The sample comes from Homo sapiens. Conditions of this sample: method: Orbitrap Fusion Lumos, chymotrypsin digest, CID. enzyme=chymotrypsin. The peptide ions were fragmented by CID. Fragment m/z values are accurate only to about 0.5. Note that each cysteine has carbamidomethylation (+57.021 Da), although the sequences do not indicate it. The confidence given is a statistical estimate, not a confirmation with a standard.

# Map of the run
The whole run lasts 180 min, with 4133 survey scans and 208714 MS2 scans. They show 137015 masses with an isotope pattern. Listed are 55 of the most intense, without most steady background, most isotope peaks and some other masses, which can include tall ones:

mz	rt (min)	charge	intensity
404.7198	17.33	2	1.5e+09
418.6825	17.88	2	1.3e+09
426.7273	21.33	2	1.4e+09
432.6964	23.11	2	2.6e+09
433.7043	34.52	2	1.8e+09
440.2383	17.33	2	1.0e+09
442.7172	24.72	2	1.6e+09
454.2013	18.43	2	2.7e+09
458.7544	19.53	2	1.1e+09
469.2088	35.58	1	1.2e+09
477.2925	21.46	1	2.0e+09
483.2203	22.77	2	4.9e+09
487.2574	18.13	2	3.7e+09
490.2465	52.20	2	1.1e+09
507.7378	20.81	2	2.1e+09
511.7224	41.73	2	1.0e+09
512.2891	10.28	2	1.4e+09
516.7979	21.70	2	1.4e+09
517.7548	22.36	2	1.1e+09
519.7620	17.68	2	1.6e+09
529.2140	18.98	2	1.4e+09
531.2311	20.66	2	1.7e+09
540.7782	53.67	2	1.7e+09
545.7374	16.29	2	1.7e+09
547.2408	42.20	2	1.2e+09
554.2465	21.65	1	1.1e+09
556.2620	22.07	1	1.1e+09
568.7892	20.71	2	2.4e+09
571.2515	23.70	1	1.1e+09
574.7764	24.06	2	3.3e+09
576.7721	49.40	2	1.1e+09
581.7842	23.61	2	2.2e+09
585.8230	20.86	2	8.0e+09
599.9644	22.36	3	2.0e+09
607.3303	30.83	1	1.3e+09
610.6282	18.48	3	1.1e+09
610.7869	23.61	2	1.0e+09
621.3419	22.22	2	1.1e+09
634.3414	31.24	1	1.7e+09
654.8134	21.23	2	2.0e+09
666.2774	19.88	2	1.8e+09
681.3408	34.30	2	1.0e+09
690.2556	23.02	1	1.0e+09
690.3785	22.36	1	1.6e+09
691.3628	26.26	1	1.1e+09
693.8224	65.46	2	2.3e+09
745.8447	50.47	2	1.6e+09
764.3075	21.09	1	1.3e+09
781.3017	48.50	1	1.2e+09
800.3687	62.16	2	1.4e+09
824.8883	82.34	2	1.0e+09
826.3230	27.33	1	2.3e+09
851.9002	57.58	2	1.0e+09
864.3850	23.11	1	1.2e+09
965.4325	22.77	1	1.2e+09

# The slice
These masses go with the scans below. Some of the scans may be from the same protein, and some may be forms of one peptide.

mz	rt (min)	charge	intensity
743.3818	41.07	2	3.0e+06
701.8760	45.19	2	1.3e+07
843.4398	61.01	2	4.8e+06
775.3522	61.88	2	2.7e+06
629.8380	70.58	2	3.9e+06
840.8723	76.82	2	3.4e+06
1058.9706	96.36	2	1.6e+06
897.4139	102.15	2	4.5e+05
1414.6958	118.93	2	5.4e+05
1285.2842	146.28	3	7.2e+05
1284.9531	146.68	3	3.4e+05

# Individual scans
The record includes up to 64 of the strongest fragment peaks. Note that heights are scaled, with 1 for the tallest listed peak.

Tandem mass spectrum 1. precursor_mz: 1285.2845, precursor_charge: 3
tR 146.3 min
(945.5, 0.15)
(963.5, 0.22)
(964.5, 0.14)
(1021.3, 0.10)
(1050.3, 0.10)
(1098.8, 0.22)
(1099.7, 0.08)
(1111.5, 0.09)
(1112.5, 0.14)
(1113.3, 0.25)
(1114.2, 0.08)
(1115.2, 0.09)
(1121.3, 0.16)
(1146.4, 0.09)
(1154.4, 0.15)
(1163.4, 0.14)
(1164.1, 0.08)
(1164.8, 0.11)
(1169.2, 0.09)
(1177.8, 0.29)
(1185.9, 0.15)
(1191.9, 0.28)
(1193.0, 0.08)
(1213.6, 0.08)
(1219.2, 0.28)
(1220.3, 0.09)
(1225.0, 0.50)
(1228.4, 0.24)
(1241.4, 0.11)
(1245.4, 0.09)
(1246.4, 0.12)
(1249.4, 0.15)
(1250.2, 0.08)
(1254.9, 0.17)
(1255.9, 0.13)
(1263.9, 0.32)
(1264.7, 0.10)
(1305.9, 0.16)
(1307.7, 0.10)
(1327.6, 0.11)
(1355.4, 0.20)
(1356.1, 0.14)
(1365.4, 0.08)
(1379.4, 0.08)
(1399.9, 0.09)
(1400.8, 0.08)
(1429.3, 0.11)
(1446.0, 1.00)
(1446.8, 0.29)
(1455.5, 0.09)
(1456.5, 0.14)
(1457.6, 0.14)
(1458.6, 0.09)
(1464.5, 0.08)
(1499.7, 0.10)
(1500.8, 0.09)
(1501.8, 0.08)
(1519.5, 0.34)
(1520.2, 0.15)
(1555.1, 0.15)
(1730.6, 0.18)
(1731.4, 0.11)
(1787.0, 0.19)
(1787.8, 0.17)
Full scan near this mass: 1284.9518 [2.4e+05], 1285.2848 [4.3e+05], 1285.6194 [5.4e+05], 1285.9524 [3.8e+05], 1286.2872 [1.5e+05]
Best match: TQSVTEVAFPENNKPGEVIAEITASDADSGSNAELVY selected as M+1 (confidence 85%); none of these (confidence 15%)
Source protein: Protocadherin-1 (PCDH1, Q08174)
Annotation:
(945.5, 0.15) [b9-H2O]
(963.5, 0.22) [b9]
(964.5, 0.14) [n/a]
(1021.3, 0.10) [b19^2]
(1050.3, 0.10) [n/a]
(1098.8, 0.22) [n/a]
(1099.7, 0.08) [n/a]
(1111.5, 0.09) [n/a]
(1112.5, 0.14) [n/a]
(1113.3, 0.25) [n/a]
(1114.2, 0.08) [n/a]
(1115.2, 0.09) [n/a]
(1121.3, 0.16) [b21^2]
(1146.4, 0.09) [n/a]
(1154.4, 0.15) [n/a]
(1163.4, 0.14) [n/a]
(1164.1, 0.08) [n/a]
(1164.8, 0.11) [n/a]
(1169.2, 0.09) [n/a]
(1177.8, 0.29) [b22^2]
(1185.9, 0.15) [n/a]
(1191.9, 0.28) [n/a]
(1193.0, 0.08) [n/a]
(1213.6, 0.08) [n/a]
(1219.2, 0.28) [n/a]
(1220.3, 0.09) [n/a]
(1225.0, 0.50) [n/a]
(1228.4, 0.24) [b23^2]
(1241.4, 0.11) [n/a]
(1245.4, 0.09) [n/a]
(1246.4, 0.12) [n/a]
(1249.4, 0.15) [n/a]
(1250.2, 0.08) [n/a]
(1254.9, 0.17) [n/a]
(1255.9, 0.13) [n/a]
(1263.9, 0.32) [b24^2]
(1264.7, 0.10) [n/a]
(1305.9, 0.16) [n/a]
(1307.7, 0.10) [n/a]
(1327.6, 0.11) [y13]
(1355.4, 0.20) [n/a]
(1356.1, 0.14) [n/a]
(1365.4, 0.08) [n/a]
(1379.4, 0.08) [n/a]
(1399.9, 0.09) [n/a]
(1400.8, 0.08) [n/a]
(1429.3, 0.11) [n/a]
(1446.0, 1.00) [y28^2]
(1446.8, 0.29) [n/a]
(1455.5, 0.09) [n/a]
(1456.5, 0.14) [n/a]
(1457.6, 0.14) [n/a]
(1458.6, 0.09) [n/a]
(1464.5, 0.08) [n/a]
(1499.7, 0.10) [y15]
(1500.8, 0.09) [y15 13C]
(1501.8, 0.08) [n/a]
(1519.5, 0.34) [y29^2]
(1520.2, 0.15) [n/a]
(1555.1, 0.15) [y30^2]
(1730.6, 0.18) [b34^2]
(1731.4, 0.11) [n/a]
(1787.0, 0.19) [b35^2]
(1787.8, 0.17) [n/a]

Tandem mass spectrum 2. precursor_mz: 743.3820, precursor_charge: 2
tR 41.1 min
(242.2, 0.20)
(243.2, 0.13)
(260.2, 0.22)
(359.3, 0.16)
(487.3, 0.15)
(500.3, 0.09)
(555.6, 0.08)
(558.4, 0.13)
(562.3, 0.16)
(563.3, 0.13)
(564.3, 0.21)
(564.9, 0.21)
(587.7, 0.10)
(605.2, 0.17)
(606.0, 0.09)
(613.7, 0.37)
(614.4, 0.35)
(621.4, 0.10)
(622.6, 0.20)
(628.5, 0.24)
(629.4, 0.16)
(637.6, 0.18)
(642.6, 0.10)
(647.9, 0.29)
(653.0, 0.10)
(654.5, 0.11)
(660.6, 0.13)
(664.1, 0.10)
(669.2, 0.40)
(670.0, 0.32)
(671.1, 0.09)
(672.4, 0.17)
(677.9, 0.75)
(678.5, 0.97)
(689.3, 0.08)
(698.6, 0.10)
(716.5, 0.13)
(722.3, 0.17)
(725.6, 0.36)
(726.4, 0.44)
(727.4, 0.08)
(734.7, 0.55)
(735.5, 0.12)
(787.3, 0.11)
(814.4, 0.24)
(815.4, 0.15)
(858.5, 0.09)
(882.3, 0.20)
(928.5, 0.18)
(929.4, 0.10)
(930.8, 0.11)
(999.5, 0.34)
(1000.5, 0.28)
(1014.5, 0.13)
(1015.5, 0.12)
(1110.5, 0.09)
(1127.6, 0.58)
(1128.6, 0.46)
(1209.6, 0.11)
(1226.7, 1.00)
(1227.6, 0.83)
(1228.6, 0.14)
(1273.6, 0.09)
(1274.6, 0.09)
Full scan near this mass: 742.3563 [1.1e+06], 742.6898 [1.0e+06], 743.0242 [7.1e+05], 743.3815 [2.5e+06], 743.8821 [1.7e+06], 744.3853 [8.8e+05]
Best match: VIDGDKGENAQVQL (confidence 99%)
Source protein: Protocadherin-1 (PCDH1, Q08174)
Annotation:
(242.2, 0.20) [y2-H2O]
(243.2, 0.13) [n/a]
(260.2, 0.22) [y2]
(359.3, 0.16) [y3]
(487.3, 0.15) [y4]
(500.3, 0.09) [b5]
(555.6, 0.08) [n/a]
(558.4, 0.13) [y5]
(562.3, 0.16) [n/a]
(563.3, 0.13) [n/a]
(564.3, 0.21) [n/a]
(564.9, 0.21) [n/a]
(587.7, 0.10) [n/a]
(605.2, 0.17) [n/a]
(606.0, 0.09) [n/a]
(613.7, 0.37) [n/a]
(614.4, 0.35) [n/a]
(621.4, 0.10) [n/a]
(622.6, 0.20) [n/a]
(628.5, 0.24) [b6 or y12-H2O^2]
(629.4, 0.16) [n/a]
(637.6, 0.18) [y12^2]
(642.6, 0.10) [n/a]
(647.9, 0.29) [n/a]
(653.0, 0.10) [n/a]
(654.5, 0.11) [y6-H2O]
(660.6, 0.13) [n/a]
(664.1, 0.10) [n/a]
(669.2, 0.40) [n/a]
(670.0, 0.32) [n/a]
(671.1, 0.09) [n/a]
(672.4, 0.17) [y6]
(677.9, 0.75) [b13^2]
(678.5, 0.97) [n/a]
(689.3, 0.08) [n/a]
(698.6, 0.10) [n/a]
(716.5, 0.13) [n/a]
(722.3, 0.17) [n/a]
(725.6, 0.36) [n/a]
(726.4, 0.44) [n/a]
(727.4, 0.08) [n/a]
(734.7, 0.55) [prec-H2O^2]
(735.5, 0.12) [n/a]
(787.3, 0.11) [n/a]
(814.4, 0.24) [b8]
(815.4, 0.15) [b8 13C]
(858.5, 0.09) [y8]
(882.3, 0.20) [n/a]
(928.5, 0.18) [b9]
(929.4, 0.10) [b9 13C]
(930.8, 0.11) [n/a]
(999.5, 0.34) [b10]
(1000.5, 0.28) [n/a]
(1014.5, 0.13) [n/a]
(1015.5, 0.12) [n/a]
(1110.5, 0.09) [b11-NH3]
(1127.6, 0.58) [b11]
(1128.6, 0.46) [b11 13C]
(1209.6, 0.11) [b12-NH3]
(1226.7, 1.00) [b12]
(1227.6, 0.83) [b12 13C]
(1228.6, 0.14) [n/a]
(1273.6, 0.09) [y12]
(1274.6, 0.09) [y12 13C]

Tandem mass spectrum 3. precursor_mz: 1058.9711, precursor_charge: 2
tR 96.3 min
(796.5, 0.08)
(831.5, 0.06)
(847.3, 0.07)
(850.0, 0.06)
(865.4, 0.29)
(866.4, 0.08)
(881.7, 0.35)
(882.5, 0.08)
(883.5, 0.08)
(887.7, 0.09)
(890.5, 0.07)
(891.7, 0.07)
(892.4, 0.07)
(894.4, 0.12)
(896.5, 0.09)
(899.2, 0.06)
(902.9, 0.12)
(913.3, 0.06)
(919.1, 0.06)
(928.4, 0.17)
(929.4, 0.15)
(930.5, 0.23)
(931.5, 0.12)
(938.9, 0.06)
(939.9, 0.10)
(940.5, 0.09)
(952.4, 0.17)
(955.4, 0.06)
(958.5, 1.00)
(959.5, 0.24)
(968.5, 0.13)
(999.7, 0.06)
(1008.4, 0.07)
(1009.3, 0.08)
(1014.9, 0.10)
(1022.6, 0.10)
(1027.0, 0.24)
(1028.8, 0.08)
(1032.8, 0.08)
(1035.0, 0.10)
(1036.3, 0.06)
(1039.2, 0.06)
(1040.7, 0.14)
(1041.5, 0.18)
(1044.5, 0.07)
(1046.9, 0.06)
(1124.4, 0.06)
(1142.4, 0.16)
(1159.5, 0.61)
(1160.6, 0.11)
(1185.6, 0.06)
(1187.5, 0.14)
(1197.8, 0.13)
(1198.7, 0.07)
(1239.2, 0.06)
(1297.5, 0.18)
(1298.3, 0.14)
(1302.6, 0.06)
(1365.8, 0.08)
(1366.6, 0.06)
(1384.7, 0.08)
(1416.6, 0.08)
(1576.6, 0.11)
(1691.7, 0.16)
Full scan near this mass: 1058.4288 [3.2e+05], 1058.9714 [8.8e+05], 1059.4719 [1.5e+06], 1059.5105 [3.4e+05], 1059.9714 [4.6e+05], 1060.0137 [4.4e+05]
Best match: VNVLDCNDNDPKFM(+15.99)LSGY (confidence 99%)
Source protein: Protocadherin-1 (PCDH1, Q08174)
Annotation:
(796.5, 0.08) [n/a]
(831.5, 0.06) [n/a]
(847.3, 0.07) [n/a]
(850.0, 0.06) [n/a]
(865.4, 0.29) [n/a]
(866.4, 0.08) [n/a]
(881.7, 0.35) [n/a]
(882.5, 0.08) [n/a]
(883.5, 0.08) [n/a]
(887.7, 0.09) [n/a]
(890.5, 0.07) [n/a]
(891.7, 0.07) [n/a]
(892.4, 0.07) [n/a]
(894.4, 0.12) [n/a]
(896.5, 0.09) [b15^2]
(899.2, 0.06) [n/a]
(902.9, 0.12) [y15^2]
(913.3, 0.06) [b8-NH3]
(919.1, 0.06) [n/a]
(928.4, 0.17) [n/a]
(929.4, 0.15) [n/a]
(930.5, 0.23) [b8]
(931.5, 0.12) [b8 13C]
(938.9, 0.06) [n/a]
(939.9, 0.10) [n/a]
(940.5, 0.09) [y8-H2O]
(952.4, 0.17) [y16^2]
(955.4, 0.06) [n/a]
(958.5, 1.00) [y8]
(959.5, 0.24) [y8 13C]
(968.5, 0.13) [b17^2]
(999.7, 0.06) [n/a]
(1008.4, 0.07) [n/a]
(1009.3, 0.08) [n/a]
(1014.9, 0.10) [n/a]
(1022.6, 0.10) [n/a]
(1027.0, 0.24) [n/a]
(1028.8, 0.08) [n/a]
(1032.8, 0.08) [n/a]
(1035.0, 0.10) [n/a]
(1036.3, 0.06) [n/a]
(1039.2, 0.06) [n/a]
(1040.7, 0.14) [n/a]
(1041.5, 0.18) [n/a]
(1044.5, 0.07) [b9]
(1046.9, 0.06) [n/a]
(1124.4, 0.06) [n/a]
(1142.4, 0.16) [b10-NH3]
(1159.5, 0.61) [b10]
(1160.6, 0.11) [b10 13C]
(1185.6, 0.06) [n/a]
(1187.5, 0.14) [y10]
(1197.8, 0.13) [n/a]
(1198.7, 0.07) [n/a]
(1239.2, 0.06) [n/a]
(1297.5, 0.18) [n/a]
(1298.3, 0.14) [n/a]
(1302.6, 0.06) [y11]
(1365.8, 0.08) [n/a]
(1366.6, 0.06) [n/a]
(1384.7, 0.08) [b12]
(1416.6, 0.08) [y12]
(1576.6, 0.11) [y13]
(1691.7, 0.16) [y14]

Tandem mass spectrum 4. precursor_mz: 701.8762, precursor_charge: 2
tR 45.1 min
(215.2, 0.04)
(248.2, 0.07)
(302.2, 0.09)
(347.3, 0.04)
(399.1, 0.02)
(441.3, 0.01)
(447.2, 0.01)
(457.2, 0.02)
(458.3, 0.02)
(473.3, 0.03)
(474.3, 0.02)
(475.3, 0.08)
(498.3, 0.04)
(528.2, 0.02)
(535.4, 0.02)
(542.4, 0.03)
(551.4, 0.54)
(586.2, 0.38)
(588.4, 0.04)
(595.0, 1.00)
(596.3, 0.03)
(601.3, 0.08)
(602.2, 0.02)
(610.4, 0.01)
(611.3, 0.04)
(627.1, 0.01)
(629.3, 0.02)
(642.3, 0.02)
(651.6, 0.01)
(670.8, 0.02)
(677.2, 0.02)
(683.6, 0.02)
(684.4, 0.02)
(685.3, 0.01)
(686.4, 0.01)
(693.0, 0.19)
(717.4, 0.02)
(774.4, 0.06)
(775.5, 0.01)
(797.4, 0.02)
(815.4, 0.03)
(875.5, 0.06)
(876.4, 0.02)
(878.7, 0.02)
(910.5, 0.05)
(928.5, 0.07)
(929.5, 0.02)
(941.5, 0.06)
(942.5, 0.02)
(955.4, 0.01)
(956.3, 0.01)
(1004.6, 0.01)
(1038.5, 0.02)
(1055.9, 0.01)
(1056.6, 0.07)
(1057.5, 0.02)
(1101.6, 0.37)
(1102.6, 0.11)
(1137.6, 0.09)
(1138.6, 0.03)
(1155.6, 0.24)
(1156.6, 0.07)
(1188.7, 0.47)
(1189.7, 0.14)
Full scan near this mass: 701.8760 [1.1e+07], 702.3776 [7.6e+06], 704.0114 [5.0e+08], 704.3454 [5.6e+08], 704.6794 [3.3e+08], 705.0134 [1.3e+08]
Best match: TISPETGEIQVKT (confidence 99%)
Source protein: Protocadherin-1 (PCDH1, Q08174)
Annotation:
(215.2, 0.04) [b2]
(248.2, 0.07) [y2]
(302.2, 0.09) [b3]
(347.3, 0.04) [y3]
(399.1, 0.02) [b4]
(441.3, 0.01) [n/a]
(447.2, 0.01) [n/a]
(457.2, 0.02) [n/a]
(458.3, 0.02) [y4-NH3]
(473.3, 0.03) [n/a]
(474.3, 0.02) [n/a]
(475.3, 0.08) [y4]
(498.3, 0.04) [n/a]
(528.2, 0.02) [b5]
(535.4, 0.02) [n/a]
(542.4, 0.03) [n/a]
(551.4, 0.54) [y10^2]
(586.2, 0.38) [n/a]
(588.4, 0.04) [y5]
(595.0, 1.00) [y11^2]
(596.3, 0.03) [n/a]
(601.3, 0.08) [a6]
(602.2, 0.02) [n/a]
(610.4, 0.01) [n/a]
(611.3, 0.04) [b6-H2O]
(627.1, 0.01) [n/a]
(629.3, 0.02) [b6]
(642.3, 0.02) [n/a]
(651.6, 0.01) [n/a]
(670.8, 0.02) [n/a]
(677.2, 0.02) [n/a]
(683.6, 0.02) [n/a]
(684.4, 0.02) [n/a]
(685.3, 0.01) [n/a]
(686.4, 0.01) [n/a]
(693.0, 0.19) [prec-H2O^2]
(717.4, 0.02) [n/a]
(774.4, 0.06) [y7]
(775.5, 0.01) [y7 13C]
(797.4, 0.02) [b8-H2O]
(815.4, 0.03) [b8]
(875.5, 0.06) [y8]
(876.4, 0.02) [y8 13C]
(878.7, 0.02) [n/a]
(910.5, 0.05) [b9-H2O]
(928.5, 0.07) [b9]
(929.5, 0.02) [b9 13C]
(941.5, 0.06) [n/a]
(942.5, 0.02) [n/a]
(955.4, 0.01) [n/a]
(956.3, 0.01) [n/a]
(1004.6, 0.01) [n/a]
(1038.5, 0.02) [b10-H2O]
(1055.9, 0.01) [n/a]
(1056.6, 0.07) [b10]
(1057.5, 0.02) [b10 13C]
(1101.6, 0.37) [y10]
(1102.6, 0.11) [y10 13C]
(1137.6, 0.09) [b11-H2O]
(1138.6, 0.03) [n/a]
(1155.6, 0.24) [b11]
(1156.6, 0.07) [b11 13C]
(1188.7, 0.47) [y11]
(1189.7, 0.14) [y11 13C]

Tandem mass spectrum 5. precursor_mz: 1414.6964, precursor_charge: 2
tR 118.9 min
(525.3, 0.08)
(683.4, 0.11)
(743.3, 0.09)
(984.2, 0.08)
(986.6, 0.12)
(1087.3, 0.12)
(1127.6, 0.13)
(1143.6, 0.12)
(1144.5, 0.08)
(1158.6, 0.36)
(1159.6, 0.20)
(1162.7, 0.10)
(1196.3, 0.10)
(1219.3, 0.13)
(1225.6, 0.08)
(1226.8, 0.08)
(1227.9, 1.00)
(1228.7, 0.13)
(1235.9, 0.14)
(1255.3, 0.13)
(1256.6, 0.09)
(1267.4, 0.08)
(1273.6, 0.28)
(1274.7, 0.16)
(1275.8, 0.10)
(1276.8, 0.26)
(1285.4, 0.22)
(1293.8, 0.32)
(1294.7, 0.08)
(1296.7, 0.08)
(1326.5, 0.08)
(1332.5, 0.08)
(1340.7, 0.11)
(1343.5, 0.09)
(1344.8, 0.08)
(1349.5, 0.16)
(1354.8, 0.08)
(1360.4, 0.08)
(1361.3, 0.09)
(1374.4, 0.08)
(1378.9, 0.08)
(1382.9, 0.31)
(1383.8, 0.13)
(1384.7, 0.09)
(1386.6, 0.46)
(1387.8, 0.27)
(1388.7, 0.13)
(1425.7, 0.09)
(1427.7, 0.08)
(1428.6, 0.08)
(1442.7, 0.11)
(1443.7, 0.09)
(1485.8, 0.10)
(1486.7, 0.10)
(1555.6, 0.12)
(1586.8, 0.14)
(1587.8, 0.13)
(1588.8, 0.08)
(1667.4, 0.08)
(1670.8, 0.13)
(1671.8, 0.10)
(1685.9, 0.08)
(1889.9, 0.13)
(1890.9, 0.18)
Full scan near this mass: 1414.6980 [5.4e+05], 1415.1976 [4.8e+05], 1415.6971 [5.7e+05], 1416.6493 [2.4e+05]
Best match: ENMPALSPVGM(+15.99)VTVIDGDKGENAQVQL (confidence 99%)
Source protein: Protocadherin-1 (PCDH1, Q08174)
Annotation:
(525.3, 0.08) [b5-H2O]
(683.4, 0.11) [n/a]
(743.3, 0.09) [b7]
(984.2, 0.08) [n/a]
(986.6, 0.12) [y9]
(1087.3, 0.12) [y21^2]
(1127.6, 0.13) [n/a]
(1143.6, 0.12) [b11 or y22^2]
(1144.5, 0.08) [n/a]
(1158.6, 0.36) [y11]
(1159.6, 0.20) [y11 13C]
(1162.7, 0.10) [n/a]
(1196.3, 0.10) [n/a]
(1219.3, 0.13) [n/a]
(1225.6, 0.08) [b12-NH3]
(1226.8, 0.08) [n/a]
(1227.9, 1.00) [y24^2]
(1228.7, 0.13) [n/a]
(1235.9, 0.14) [n/a]
(1255.3, 0.13) [n/a]
(1256.6, 0.09) [y12-NH3]
(1267.4, 0.08) [n/a]
(1273.6, 0.28) [y12]
(1274.7, 0.16) [y12 13C]
(1275.8, 0.10) [n/a]
(1276.8, 0.26) [n/a]
(1285.4, 0.22) [n/a]
(1293.8, 0.32) [n/a]
(1294.7, 0.08) [n/a]
(1296.7, 0.08) [n/a]
(1326.5, 0.08) [b13-NH3]
(1332.5, 0.08) [n/a]
(1340.7, 0.11) [n/a]
(1343.5, 0.09) [b13]
(1344.8, 0.08) [n/a]
(1349.5, 0.16) [n/a]
(1354.8, 0.08) [n/a]
(1360.4, 0.08) [n/a]
(1361.3, 0.09) [n/a]
(1374.4, 0.08) [n/a]
(1378.9, 0.08) [n/a]
(1382.9, 0.31) [n/a]
(1383.8, 0.13) [n/a]
(1384.7, 0.09) [n/a]
(1386.6, 0.46) [y13]
(1387.8, 0.27) [y13 13C]
(1388.7, 0.13) [n/a]
(1425.7, 0.09) [b14-NH3]
(1427.7, 0.08) [n/a]
(1428.6, 0.08) [n/a]
(1442.7, 0.11) [b14]
(1443.7, 0.09) [b14 13C]
(1485.8, 0.10) [y14]
(1486.7, 0.10) [y14 13C]
(1555.6, 0.12) [n/a]
(1586.8, 0.14) [y15]
(1587.8, 0.13) [y15 13C]
(1588.8, 0.08) [n/a]
(1667.4, 0.08) [n/a]
(1670.8, 0.13) [b16]
(1671.8, 0.10) [b16 13C]
(1685.9, 0.08) [y16]
(1889.9, 0.13) [y18]
(1890.9, 0.18) [y18 13C]

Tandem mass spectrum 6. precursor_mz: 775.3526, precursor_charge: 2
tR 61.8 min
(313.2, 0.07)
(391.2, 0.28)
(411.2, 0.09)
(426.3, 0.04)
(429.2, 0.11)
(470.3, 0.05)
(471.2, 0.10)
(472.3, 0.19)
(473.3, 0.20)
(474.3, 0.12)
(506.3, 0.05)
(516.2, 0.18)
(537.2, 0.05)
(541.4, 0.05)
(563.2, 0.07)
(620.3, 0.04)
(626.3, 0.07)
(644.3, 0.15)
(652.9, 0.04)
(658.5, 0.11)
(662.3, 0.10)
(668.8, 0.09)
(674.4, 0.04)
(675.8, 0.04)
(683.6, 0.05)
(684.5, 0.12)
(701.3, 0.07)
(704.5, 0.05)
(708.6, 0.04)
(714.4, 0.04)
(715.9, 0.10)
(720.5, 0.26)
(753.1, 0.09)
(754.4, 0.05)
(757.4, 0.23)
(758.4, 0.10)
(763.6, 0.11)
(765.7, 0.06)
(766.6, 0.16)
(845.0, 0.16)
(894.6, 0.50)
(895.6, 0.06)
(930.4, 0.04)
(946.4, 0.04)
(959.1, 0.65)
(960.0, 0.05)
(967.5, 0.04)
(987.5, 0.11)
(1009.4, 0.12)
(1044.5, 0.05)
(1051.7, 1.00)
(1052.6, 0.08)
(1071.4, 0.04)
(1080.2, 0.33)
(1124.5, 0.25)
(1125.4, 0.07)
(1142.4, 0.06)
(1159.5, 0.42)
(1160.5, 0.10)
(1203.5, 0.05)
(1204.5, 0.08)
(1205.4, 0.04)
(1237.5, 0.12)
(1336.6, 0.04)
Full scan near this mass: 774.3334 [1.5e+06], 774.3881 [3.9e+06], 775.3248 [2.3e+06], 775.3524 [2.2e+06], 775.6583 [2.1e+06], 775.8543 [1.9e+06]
Relative to scan 3, the neutral mass is about 567.24 Da lighter. Shared peaks include that scan's b8, b9 and b10. Moved by the same mass, divided by the ion's charge: scan 3's y8 to 391.2 (y3 here), y10 to 620.3 (y5 here), y13 to 1009.4 (y8 here), y14 to 1124.5 (y9 here), y16^2 to 668.8 (y11^2 here).
Best match: VNVLDCNDNDPKF (confidence 99%)
Source protein: Protocadherin-1 (PCDH1, Q08174)
Annotation:
(313.2, 0.07) [b3]
(391.2, 0.28) [y3]
(411.2, 0.09) [n/a]
(426.3, 0.04) [b4]
(429.2, 0.11) [n/a]
(470.3, 0.05) [n/a]
(471.2, 0.10) [n/a]
(472.3, 0.19) [n/a]
(473.3, 0.20) [n/a]
(474.3, 0.12) [n/a]
(506.3, 0.05) [y4]
(516.2, 0.18) [n/a]
(537.2, 0.05) [n/a]
(541.4, 0.05) [b5]
(563.2, 0.07) [n/a]
(620.3, 0.04) [y5]
(626.3, 0.07) [n/a]
(644.3, 0.15) [n/a]
(652.9, 0.04) [n/a]
(658.5, 0.11) [n/a]
(662.3, 0.10) [n/a]
(668.8, 0.09) [y11^2]
(674.4, 0.04) [n/a]
(675.8, 0.04) [n/a]
(683.6, 0.05) [n/a]
(684.5, 0.12) [n/a]
(701.3, 0.07) [b6]
(704.5, 0.05) [n/a]
(708.6, 0.04) [n/a]
(714.4, 0.04) [n/a]
(715.9, 0.10) [n/a]
(720.5, 0.26) [n/a]
(753.1, 0.09) [n/a]
(754.4, 0.05) [n/a]
(757.4, 0.23) [n/a]
(758.4, 0.10) [n/a]
(763.6, 0.11) [n/a]
(765.7, 0.06) [n/a]
(766.6, 0.16) [prec-H2O^2]
(845.0, 0.16) [n/a]
(894.6, 0.50) [n/a]
(895.6, 0.06) [n/a]
(930.4, 0.04) [b8]
(946.4, 0.04) [n/a]
(959.1, 0.65) [n/a]
(960.0, 0.05) [n/a]
(967.5, 0.04) [n/a]
(987.5, 0.11) [n/a]
(1009.4, 0.12) [y8]
(1044.5, 0.05) [b9]
(1051.7, 1.00) [n/a]
(1052.6, 0.08) [n/a]
(1071.4, 0.04) [n/a]
(1080.2, 0.33) [n/a]
(1124.5, 0.25) [y9]
(1125.4, 0.07) [y9 13C]
(1142.4, 0.06) [b10-NH3]
(1159.5, 0.42) [b10]
(1160.5, 0.10) [b10 13C]
(1203.5, 0.05) [n/a]
(1204.5, 0.08) [n/a]
(1205.4, 0.04) [n/a]
(1237.5, 0.12) [y10]
(1336.6, 0.04) [y11]

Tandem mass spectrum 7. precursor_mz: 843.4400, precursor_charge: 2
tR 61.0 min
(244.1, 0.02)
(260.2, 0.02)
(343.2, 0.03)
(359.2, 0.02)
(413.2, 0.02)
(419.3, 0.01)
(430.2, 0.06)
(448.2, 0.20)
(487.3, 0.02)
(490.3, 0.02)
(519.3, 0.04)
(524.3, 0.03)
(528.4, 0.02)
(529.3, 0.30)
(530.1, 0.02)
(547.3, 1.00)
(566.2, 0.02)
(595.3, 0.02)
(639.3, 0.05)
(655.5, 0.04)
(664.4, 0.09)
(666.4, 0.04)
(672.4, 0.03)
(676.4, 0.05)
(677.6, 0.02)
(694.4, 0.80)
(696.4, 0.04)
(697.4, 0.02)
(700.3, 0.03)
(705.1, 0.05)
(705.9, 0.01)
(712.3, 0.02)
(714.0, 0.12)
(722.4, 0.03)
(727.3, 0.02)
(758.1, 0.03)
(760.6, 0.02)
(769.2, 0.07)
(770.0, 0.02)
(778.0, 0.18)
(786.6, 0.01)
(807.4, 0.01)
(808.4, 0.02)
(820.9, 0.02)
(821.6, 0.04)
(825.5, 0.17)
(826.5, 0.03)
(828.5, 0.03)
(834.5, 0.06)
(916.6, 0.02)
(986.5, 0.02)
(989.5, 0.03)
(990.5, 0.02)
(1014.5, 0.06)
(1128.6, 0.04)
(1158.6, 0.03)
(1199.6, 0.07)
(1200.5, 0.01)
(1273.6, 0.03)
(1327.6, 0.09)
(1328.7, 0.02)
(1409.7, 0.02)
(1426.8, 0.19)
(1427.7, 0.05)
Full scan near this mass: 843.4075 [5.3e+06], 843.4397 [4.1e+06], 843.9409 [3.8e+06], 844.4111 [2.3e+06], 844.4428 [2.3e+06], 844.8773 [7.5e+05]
Against scan 2, the neutral mass is about 200.12 Da heavier. Recurring here: that scan's y2, y3, y4 and y12. Shifted by that mass: scan 2's b5 to 700.3 (b7 here), b8 to 1014.5 (b10 here), b9 to 1128.6 (b11 here), b10 to 1199.6 (b12 here), b11 to 1327.6 (b13 here).
Best match: VTVIDGDKGENAQVQL (confidence 99%)
Source protein: Protocadherin-1 (PCDH1, Q08174)
Annotation:
(244.1, 0.02) [n/a]
(260.2, 0.02) [y2]
(343.2, 0.03) [n/a]
(359.2, 0.02) [y3]
(413.2, 0.02) [n/a]
(419.3, 0.01) [n/a]
(430.2, 0.06) [n/a]
(448.2, 0.20) [n/a]
(487.3, 0.02) [y4]
(490.3, 0.02) [n/a]
(519.3, 0.04) [n/a]
(524.3, 0.03) [n/a]
(528.4, 0.02) [b5]
(529.3, 0.30) [n/a]
(530.1, 0.02) [n/a]
(547.3, 1.00) [n/a]
(566.2, 0.02) [n/a]
(595.3, 0.02) [n/a]
(639.3, 0.05) [n/a]
(655.5, 0.04) [n/a]
(664.4, 0.09) [b13^2]
(666.4, 0.04) [n/a]
(672.4, 0.03) [n/a]
(676.4, 0.05) [n/a]
(677.6, 0.02) [n/a]
(694.4, 0.80) [n/a]
(696.4, 0.04) [n/a]
(697.4, 0.02) [n/a]
(700.3, 0.03) [b7]
(705.1, 0.05) [n/a]
(705.9, 0.01) [n/a]
(712.3, 0.02) [n/a]
(714.0, 0.12) [b14^2]
(722.4, 0.03) [n/a]
(727.3, 0.02) [n/a]
(758.1, 0.03) [n/a]
(760.6, 0.02) [n/a]
(769.2, 0.07) [n/a]
(770.0, 0.02) [n/a]
(778.0, 0.18) [b15^2]
(786.6, 0.01) [n/a]
(807.4, 0.01) [n/a]
(808.4, 0.02) [n/a]
(820.9, 0.02) [n/a]
(821.6, 0.04) [n/a]
(825.5, 0.17) [n/a]
(826.5, 0.03) [n/a]
(828.5, 0.03) [b8]
(834.5, 0.06) [prec-H2O^2]
(916.6, 0.02) [n/a]
(986.5, 0.02) [n/a]
(989.5, 0.03) [n/a]
(990.5, 0.02) [n/a]
(1014.5, 0.06) [b10]
(1128.6, 0.04) [b11]
(1158.6, 0.03) [y11]
(1199.6, 0.07) [b12]
(1200.5, 0.01) [b12 13C]
(1273.6, 0.03) [y12]
(1327.6, 0.09) [b13]
(1328.7, 0.02) [b13 13C]
(1409.7, 0.02) [b14-NH3]
(1426.8, 0.19) [b14]
(1427.7, 0.05) [b14 13C]

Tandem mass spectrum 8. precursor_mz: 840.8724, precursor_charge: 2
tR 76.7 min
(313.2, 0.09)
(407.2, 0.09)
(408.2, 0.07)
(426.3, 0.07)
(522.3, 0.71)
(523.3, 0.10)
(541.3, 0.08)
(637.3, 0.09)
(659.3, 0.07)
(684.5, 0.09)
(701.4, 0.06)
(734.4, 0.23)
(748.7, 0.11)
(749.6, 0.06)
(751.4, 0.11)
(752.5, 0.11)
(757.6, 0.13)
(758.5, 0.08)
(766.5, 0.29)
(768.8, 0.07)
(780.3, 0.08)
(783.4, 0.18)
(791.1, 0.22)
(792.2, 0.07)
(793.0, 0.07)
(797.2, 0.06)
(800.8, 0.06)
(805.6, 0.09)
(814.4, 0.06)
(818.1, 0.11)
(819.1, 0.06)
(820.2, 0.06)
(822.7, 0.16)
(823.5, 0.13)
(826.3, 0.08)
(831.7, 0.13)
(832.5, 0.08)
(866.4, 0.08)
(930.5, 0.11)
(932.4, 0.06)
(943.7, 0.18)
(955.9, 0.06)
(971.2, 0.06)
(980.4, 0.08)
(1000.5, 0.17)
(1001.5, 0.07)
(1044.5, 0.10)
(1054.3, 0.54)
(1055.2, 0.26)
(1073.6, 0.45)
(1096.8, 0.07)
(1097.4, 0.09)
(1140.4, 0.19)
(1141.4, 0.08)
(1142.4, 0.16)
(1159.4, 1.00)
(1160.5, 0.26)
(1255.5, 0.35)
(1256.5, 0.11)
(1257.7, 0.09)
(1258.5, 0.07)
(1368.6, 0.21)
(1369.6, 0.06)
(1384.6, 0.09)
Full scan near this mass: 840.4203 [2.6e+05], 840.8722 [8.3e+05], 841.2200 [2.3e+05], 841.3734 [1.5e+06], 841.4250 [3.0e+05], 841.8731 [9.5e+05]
Relative to scan 6, this peptide measures about 131.04 Da heavier. Recurring here: scan 6's b3, b4, b5, b6, b8, b9 and b10. Moved by the same mass: scan 6's y3 to 522.3 (y4 here), y4 to 637.3 (y5 here), y5 to 751.4 (y6 here), y8 to 1140.4 (y9 here), y9 to 1255.5 (y10 here).
Best match: VNVLDCNDNDPKFM (confidence 99%)
Source protein: Protocadherin-1 (PCDH1, Q08174)
Annotation:
(313.2, 0.09) [b3]
(407.2, 0.09) [y3-H2O]
(408.2, 0.07) [n/a]
(426.3, 0.07) [b4]
(522.3, 0.71) [y4]
(523.3, 0.10) [n/a]
(541.3, 0.08) [b5]
(637.3, 0.09) [y5]
(659.3, 0.07) [n/a]
(684.5, 0.09) [n/a]
(701.4, 0.06) [b6]
(734.4, 0.23) [y12^2]
(748.7, 0.11) [n/a]
(749.6, 0.06) [n/a]
(751.4, 0.11) [y6]
(752.5, 0.11) [n/a]
(757.6, 0.13) [n/a]
(758.5, 0.08) [n/a]
(766.5, 0.29) [b13^2]
(768.8, 0.07) [n/a]
(780.3, 0.08) [n/a]
(783.4, 0.18) [n/a]
(791.1, 0.22) [n/a]
(792.2, 0.07) [n/a]
(793.0, 0.07) [n/a]
(797.2, 0.06) [n/a]
(800.8, 0.06) [n/a]
(805.6, 0.09) [n/a]
(814.4, 0.06) [n/a]
(818.1, 0.11) [n/a]
(819.1, 0.06) [n/a]
(820.2, 0.06) [n/a]
(822.7, 0.16) [n/a]
(823.5, 0.13) [n/a]
(826.3, 0.08) [n/a]
(831.7, 0.13) [prec-H2O^2]
(832.5, 0.08) [n/a]
(866.4, 0.08) [y7]
(930.5, 0.11) [b8]
(932.4, 0.06) [n/a]
(943.7, 0.18) [n/a]
(955.9, 0.06) [n/a]
(971.2, 0.06) [n/a]
(980.4, 0.08) [y8]
(1000.5, 0.17) [n/a]
(1001.5, 0.07) [n/a]
(1044.5, 0.10) [b9]
(1054.3, 0.54) [n/a]
(1055.2, 0.26) [n/a]
(1073.6, 0.45) [n/a]
(1096.8, 0.07) [n/a]
(1097.4, 0.09) [n/a]
(1140.4, 0.19) [y9]
(1141.4, 0.08) [n/a]
(1142.4, 0.16) [b10-NH3]
(1159.4, 1.00) [b10]
(1160.5, 0.26) [b10 13C]
(1255.5, 0.35) [y10]
(1256.5, 0.11) [n/a]
(1257.7, 0.09) [n/a]
(1258.5, 0.07) [n/a]
(1368.6, 0.21) [y11]
(1369.6, 0.06) [y11 13C]
(1384.6, 0.09) [b12]

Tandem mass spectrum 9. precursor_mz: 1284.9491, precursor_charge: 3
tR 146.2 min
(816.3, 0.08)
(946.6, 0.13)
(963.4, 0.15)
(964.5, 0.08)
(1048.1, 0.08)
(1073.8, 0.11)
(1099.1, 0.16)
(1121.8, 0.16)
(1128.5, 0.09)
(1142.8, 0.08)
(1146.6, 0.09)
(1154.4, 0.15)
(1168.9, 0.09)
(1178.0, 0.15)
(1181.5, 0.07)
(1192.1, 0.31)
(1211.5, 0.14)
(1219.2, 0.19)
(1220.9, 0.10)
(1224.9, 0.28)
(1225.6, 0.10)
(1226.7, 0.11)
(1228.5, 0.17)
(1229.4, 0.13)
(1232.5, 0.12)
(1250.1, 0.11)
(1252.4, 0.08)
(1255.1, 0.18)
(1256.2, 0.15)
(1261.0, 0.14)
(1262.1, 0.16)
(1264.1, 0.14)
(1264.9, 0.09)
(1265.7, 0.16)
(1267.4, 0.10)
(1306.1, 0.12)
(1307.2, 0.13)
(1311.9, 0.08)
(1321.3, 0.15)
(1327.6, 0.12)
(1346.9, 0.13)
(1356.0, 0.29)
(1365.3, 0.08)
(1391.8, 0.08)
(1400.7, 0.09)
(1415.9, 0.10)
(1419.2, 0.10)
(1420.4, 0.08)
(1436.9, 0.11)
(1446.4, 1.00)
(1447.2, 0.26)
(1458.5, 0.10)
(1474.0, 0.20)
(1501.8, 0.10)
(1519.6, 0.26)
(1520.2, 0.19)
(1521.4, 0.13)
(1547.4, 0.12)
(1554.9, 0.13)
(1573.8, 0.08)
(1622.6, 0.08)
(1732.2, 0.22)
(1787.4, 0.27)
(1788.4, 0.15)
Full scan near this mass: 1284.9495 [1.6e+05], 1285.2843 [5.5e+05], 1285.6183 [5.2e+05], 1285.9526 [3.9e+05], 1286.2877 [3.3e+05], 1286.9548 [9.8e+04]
Best match: TQSVTEVAFPENNKPGEVIAEITASDADSGSNAELVY (confidence 60%); none of these (confidence 40%)
Source protein: Protocadherin-1 (PCDH1, Q08174), if the peptide is right
Annotation:
(816.3, 0.08) [b8]
(946.6, 0.13) [n/a]
(963.4, 0.15) [b9]
(964.5, 0.08) [n/a]
(1048.1, 0.08) [n/a]
(1073.8, 0.11) [n/a]
(1099.1, 0.16) [n/a]
(1121.8, 0.16) [n/a]
(1128.5, 0.09) [n/a]
(1142.8, 0.08) [n/a]
(1146.6, 0.09) [n/a]
(1154.4, 0.15) [n/a]
(1168.9, 0.09) [n/a]
(1178.0, 0.15) [n/a]
(1181.5, 0.07) [n/a]
(1192.1, 0.31) [n/a]
(1211.5, 0.14) [n/a]
(1219.2, 0.19) [n/a]
(1220.9, 0.10) [n/a]
(1224.9, 0.28) [n/a]
(1225.6, 0.10) [n/a]
(1226.7, 0.11) [n/a]
(1228.5, 0.17) [b23^2]
(1229.4, 0.13) [n/a]
(1232.5, 0.12) [n/a]
(1250.1, 0.11) [n/a]
(1252.4, 0.08) [n/a]
(1255.1, 0.18) [n/a]
(1256.2, 0.15) [n/a]
(1261.0, 0.14) [n/a]
(1262.1, 0.16) [n/a]
(1264.1, 0.14) [n/a]
(1264.9, 0.09) [n/a]
(1265.7, 0.16) [n/a]
(1267.4, 0.10) [n/a]
(1306.1, 0.12) [n/a]
(1307.2, 0.13) [b25^2]
(1311.9, 0.08) [n/a]
(1321.3, 0.15) [n/a]
(1327.6, 0.12) [y13]
(1346.9, 0.13) [n/a]
(1356.0, 0.29) [n/a]
(1365.3, 0.08) [n/a]
(1391.8, 0.08) [n/a]
(1400.7, 0.09) [n/a]
(1415.9, 0.10) [n/a]
(1419.2, 0.10) [n/a]
(1420.4, 0.08) [n/a]
(1436.9, 0.11) [n/a]
(1446.4, 1.00) [n/a]
(1447.2, 0.26) [n/a]
(1458.5, 0.10) [n/a]
(1474.0, 0.20) [n/a]
(1501.8, 0.10) [n/a]
(1519.6, 0.26) [y29^2]
(1520.2, 0.19) [n/a]
(1521.4, 0.13) [n/a]
(1547.4, 0.12) [n/a]
(1554.9, 0.13) [y30^2]
(1573.8, 0.08) [n/a]
(1622.6, 0.08) [n/a]
(1732.2, 0.22) [n/a]
(1787.4, 0.27) [n/a]
(1788.4, 0.15) [n/a]

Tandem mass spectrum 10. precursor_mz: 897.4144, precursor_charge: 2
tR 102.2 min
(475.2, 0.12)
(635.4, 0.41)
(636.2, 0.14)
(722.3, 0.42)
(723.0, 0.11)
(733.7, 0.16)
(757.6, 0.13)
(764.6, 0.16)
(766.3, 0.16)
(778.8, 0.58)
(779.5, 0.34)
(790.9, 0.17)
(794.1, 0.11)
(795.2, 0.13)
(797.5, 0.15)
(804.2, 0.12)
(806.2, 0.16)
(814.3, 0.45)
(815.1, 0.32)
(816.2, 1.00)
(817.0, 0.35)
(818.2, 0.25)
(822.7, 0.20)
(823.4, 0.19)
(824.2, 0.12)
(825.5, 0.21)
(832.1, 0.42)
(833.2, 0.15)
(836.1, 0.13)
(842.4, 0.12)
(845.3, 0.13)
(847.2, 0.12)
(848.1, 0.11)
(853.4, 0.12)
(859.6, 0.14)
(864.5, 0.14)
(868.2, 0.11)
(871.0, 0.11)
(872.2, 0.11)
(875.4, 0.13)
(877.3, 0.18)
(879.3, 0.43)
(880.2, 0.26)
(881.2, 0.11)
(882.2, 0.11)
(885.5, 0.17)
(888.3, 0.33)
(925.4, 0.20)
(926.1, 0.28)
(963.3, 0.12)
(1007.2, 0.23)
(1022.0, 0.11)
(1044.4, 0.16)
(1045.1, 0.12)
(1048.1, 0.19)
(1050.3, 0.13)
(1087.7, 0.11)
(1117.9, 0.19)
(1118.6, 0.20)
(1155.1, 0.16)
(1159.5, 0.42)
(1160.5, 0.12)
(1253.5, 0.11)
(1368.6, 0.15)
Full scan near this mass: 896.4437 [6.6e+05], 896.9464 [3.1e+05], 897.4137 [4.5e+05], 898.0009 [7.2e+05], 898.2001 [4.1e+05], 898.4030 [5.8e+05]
Compared with scan 8, this peptide measures about 113.08 Da heavier. Recurring here: that scan's b9 and b10. Shifted by that mass, divided by the ion's charge: scan 8's y4 to 635.4 (y5 here), y6 to 864.5 (y7 here), y9 to 1253.5 (y10 here), y10 to 1368.6 (y11 here), y12^2 to 790.9 (y13^2 here).
Best match: VNVLDCNDNDPKFML (confidence 99%)
Source protein: Protocadherin-1 (PCDH1, Q08174)
Annotation:
(475.2, 0.12) [n/a]
(635.4, 0.41) [y5]
(636.2, 0.14) [y5 13C]
(722.3, 0.42) [n/a]
(723.0, 0.11) [n/a]
(733.7, 0.16) [n/a]
(757.6, 0.13) [n/a]
(764.6, 0.16) [n/a]
(766.3, 0.16) [n/a]
(778.8, 0.58) [n/a]
(779.5, 0.34) [n/a]
(790.9, 0.17) [y13^2]
(794.1, 0.11) [n/a]
(795.2, 0.13) [n/a]
(797.5, 0.15) [n/a]
(804.2, 0.12) [n/a]
(806.2, 0.16) [n/a]
(814.3, 0.45) [n/a]
(815.1, 0.32) [n/a]
(816.2, 1.00) [n/a]
(817.0, 0.35) [n/a]
(818.2, 0.25) [n/a]
(822.7, 0.20) [n/a]
(823.4, 0.19) [n/a]
(824.2, 0.12) [n/a]
(825.5, 0.21) [n/a]
(832.1, 0.42) [b14^2]
(833.2, 0.15) [n/a]
(836.1, 0.13) [n/a]
(842.4, 0.12) [n/a]
(845.3, 0.13) [n/a]
(847.2, 0.12) [n/a]
(848.1, 0.11) [n/a]
(853.4, 0.12) [n/a]
(859.6, 0.14) [n/a]
(864.5, 0.14) [y7]
(868.2, 0.11) [n/a]
(871.0, 0.11) [n/a]
(872.2, 0.11) [n/a]
(875.4, 0.13) [n/a]
(877.3, 0.18) [n/a]
(879.3, 0.43) [n/a]
(880.2, 0.26) [n/a]
(881.2, 0.11) [n/a]
(882.2, 0.11) [n/a]
(885.5, 0.17) [n/a]
(888.3, 0.33) [prec-H2O^2]
(925.4, 0.20) [n/a]
(926.1, 0.28) [n/a]
(963.3, 0.12) [n/a]
(1007.2, 0.23) [n/a]
(1022.0, 0.11) [n/a]
(1044.4, 0.16) [b9]
(1045.1, 0.12) [n/a]
(1048.1, 0.19) [n/a]
(1050.3, 0.13) [n/a]
(1087.7, 0.11) [n/a]
(1117.9, 0.19) [n/a]
(1118.6, 0.20) [n/a]
(1155.1, 0.16) [n/a]
(1159.5, 0.42) [b10]
(1160.5, 0.12) [b10 13C]
(1253.5, 0.11) [y10]
(1368.6, 0.15) [y11]

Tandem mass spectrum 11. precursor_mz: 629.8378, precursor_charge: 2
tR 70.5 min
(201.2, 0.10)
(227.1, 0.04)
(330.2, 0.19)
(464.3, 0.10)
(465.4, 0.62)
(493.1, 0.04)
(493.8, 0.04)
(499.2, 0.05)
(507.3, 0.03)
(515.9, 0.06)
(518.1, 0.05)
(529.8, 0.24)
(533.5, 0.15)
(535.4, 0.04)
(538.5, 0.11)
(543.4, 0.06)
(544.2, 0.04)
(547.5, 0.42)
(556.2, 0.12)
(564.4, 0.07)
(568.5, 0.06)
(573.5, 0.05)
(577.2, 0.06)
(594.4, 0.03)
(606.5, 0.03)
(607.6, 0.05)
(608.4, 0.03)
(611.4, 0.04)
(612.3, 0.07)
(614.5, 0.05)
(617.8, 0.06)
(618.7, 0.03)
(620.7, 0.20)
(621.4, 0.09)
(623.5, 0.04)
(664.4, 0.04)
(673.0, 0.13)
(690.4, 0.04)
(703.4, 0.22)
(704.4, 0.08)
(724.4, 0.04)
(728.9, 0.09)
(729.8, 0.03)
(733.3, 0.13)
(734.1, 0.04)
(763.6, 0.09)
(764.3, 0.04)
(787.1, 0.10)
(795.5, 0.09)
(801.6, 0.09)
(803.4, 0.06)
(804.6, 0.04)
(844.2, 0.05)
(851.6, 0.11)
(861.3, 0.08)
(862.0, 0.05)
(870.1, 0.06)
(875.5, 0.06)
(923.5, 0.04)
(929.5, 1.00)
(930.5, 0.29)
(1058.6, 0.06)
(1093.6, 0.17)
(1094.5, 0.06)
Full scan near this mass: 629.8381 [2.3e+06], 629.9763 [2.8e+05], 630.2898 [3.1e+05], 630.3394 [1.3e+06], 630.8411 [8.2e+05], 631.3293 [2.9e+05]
Best match: SLEPEPAAKGLF (confidence 99%)
Source protein: Protocadherin-1 (PCDH1, Q08174)
Annotation:
(201.2, 0.10) [b2]
(227.1, 0.04) [n/a]
(330.2, 0.19) [b3]
(464.3, 0.10) [y4]
(465.4, 0.62) [y9^2]
(493.1, 0.04) [n/a]
(493.8, 0.04) [n/a]
(499.2, 0.05) [n/a]
(507.3, 0.03) [n/a]
(515.9, 0.06) [n/a]
(518.1, 0.05) [n/a]
(529.8, 0.24) [y10^2]
(533.5, 0.15) [n/a]
(535.4, 0.04) [y5]
(538.5, 0.11) [n/a]
(543.4, 0.06) [n/a]
(544.2, 0.04) [n/a]
(547.5, 0.42) [b11^2]
(556.2, 0.12) [b5]
(564.4, 0.07) [n/a]
(568.5, 0.06) [n/a]
(573.5, 0.05) [n/a]
(577.2, 0.06) [n/a]
(594.4, 0.03) [n/a]
(606.5, 0.03) [n/a]
(607.6, 0.05) [n/a]
(608.4, 0.03) [n/a]
(611.4, 0.04) [n/a]
(612.3, 0.07) [n/a]
(614.5, 0.05) [n/a]
(617.8, 0.06) [n/a]
(618.7, 0.03) [n/a]
(620.7, 0.20) [prec-H2O^2]
(621.4, 0.09) [n/a]
(623.5, 0.04) [n/a]
(664.4, 0.04) [n/a]
(673.0, 0.13) [n/a]
(690.4, 0.04) [n/a]
(703.4, 0.22) [y7]
(704.4, 0.08) [y7 13C]
(724.4, 0.04) [b7]
(728.9, 0.09) [n/a]
(729.8, 0.03) [n/a]
(733.3, 0.13) [n/a]
(734.1, 0.04) [n/a]
(763.6, 0.09) [n/a]
(764.3, 0.04) [n/a]
(787.1, 0.10) [n/a]
(795.5, 0.09) [b8]
(801.6, 0.09) [n/a]
(803.4, 0.06) [n/a]
(804.6, 0.04) [n/a]
(844.2, 0.05) [n/a]
(851.6, 0.11) [n/a]
(861.3, 0.08) [n/a]
(862.0, 0.05) [n/a]
(870.1, 0.06) [n/a]
(875.5, 0.06) [n/a]
(923.5, 0.04) [b9]
(929.5, 1.00) [y9]
(930.5, 0.29) [y9 13C]
(1058.6, 0.06) [y10]
(1093.6, 0.17) [b11]
(1094.5, 0.06) [b11 13C]

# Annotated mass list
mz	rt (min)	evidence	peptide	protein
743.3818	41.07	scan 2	VIDGDKGENAQVQL	PCDH1
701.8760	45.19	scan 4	TISPETGEIQVKT	PCDH1
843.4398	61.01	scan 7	VTVIDGDKGENAQVQL	PCDH1
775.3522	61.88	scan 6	VNVLDCNDNDPKF	PCDH1
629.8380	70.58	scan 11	SLEPEPAAKGLF	PCDH1
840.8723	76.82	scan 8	VNVLDCNDNDPKFM	PCDH1
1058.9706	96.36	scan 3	VNVLDCNDNDPKFM(+15.99)LSGY	PCDH1
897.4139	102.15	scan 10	VNVLDCNDNDPKFML	PCDH1
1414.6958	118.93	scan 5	ENMPALSPVGM(+15.99)VTVIDGDKGENAQVQL	PCDH1
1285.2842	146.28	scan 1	TQSVTEVAFPENNKPGEVIAEITASDADSGSNAELVY selected as M+1	PCDH1
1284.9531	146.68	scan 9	TQSVTEVAFPENNKPGEVIAEITASDADSGSNAELVY (uncertain)	PCDH1, if the peptide is right

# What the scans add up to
- Scans 1, 2, 3, 4, 5, 6, 7, 8, 10 and 11: 10 peptides of Protocadherin-1 (PCDH1, Q08174). These scans cover residues 507-568, 600-617 and 623-649 of its 1060 residues. Scan 9 may belong here too.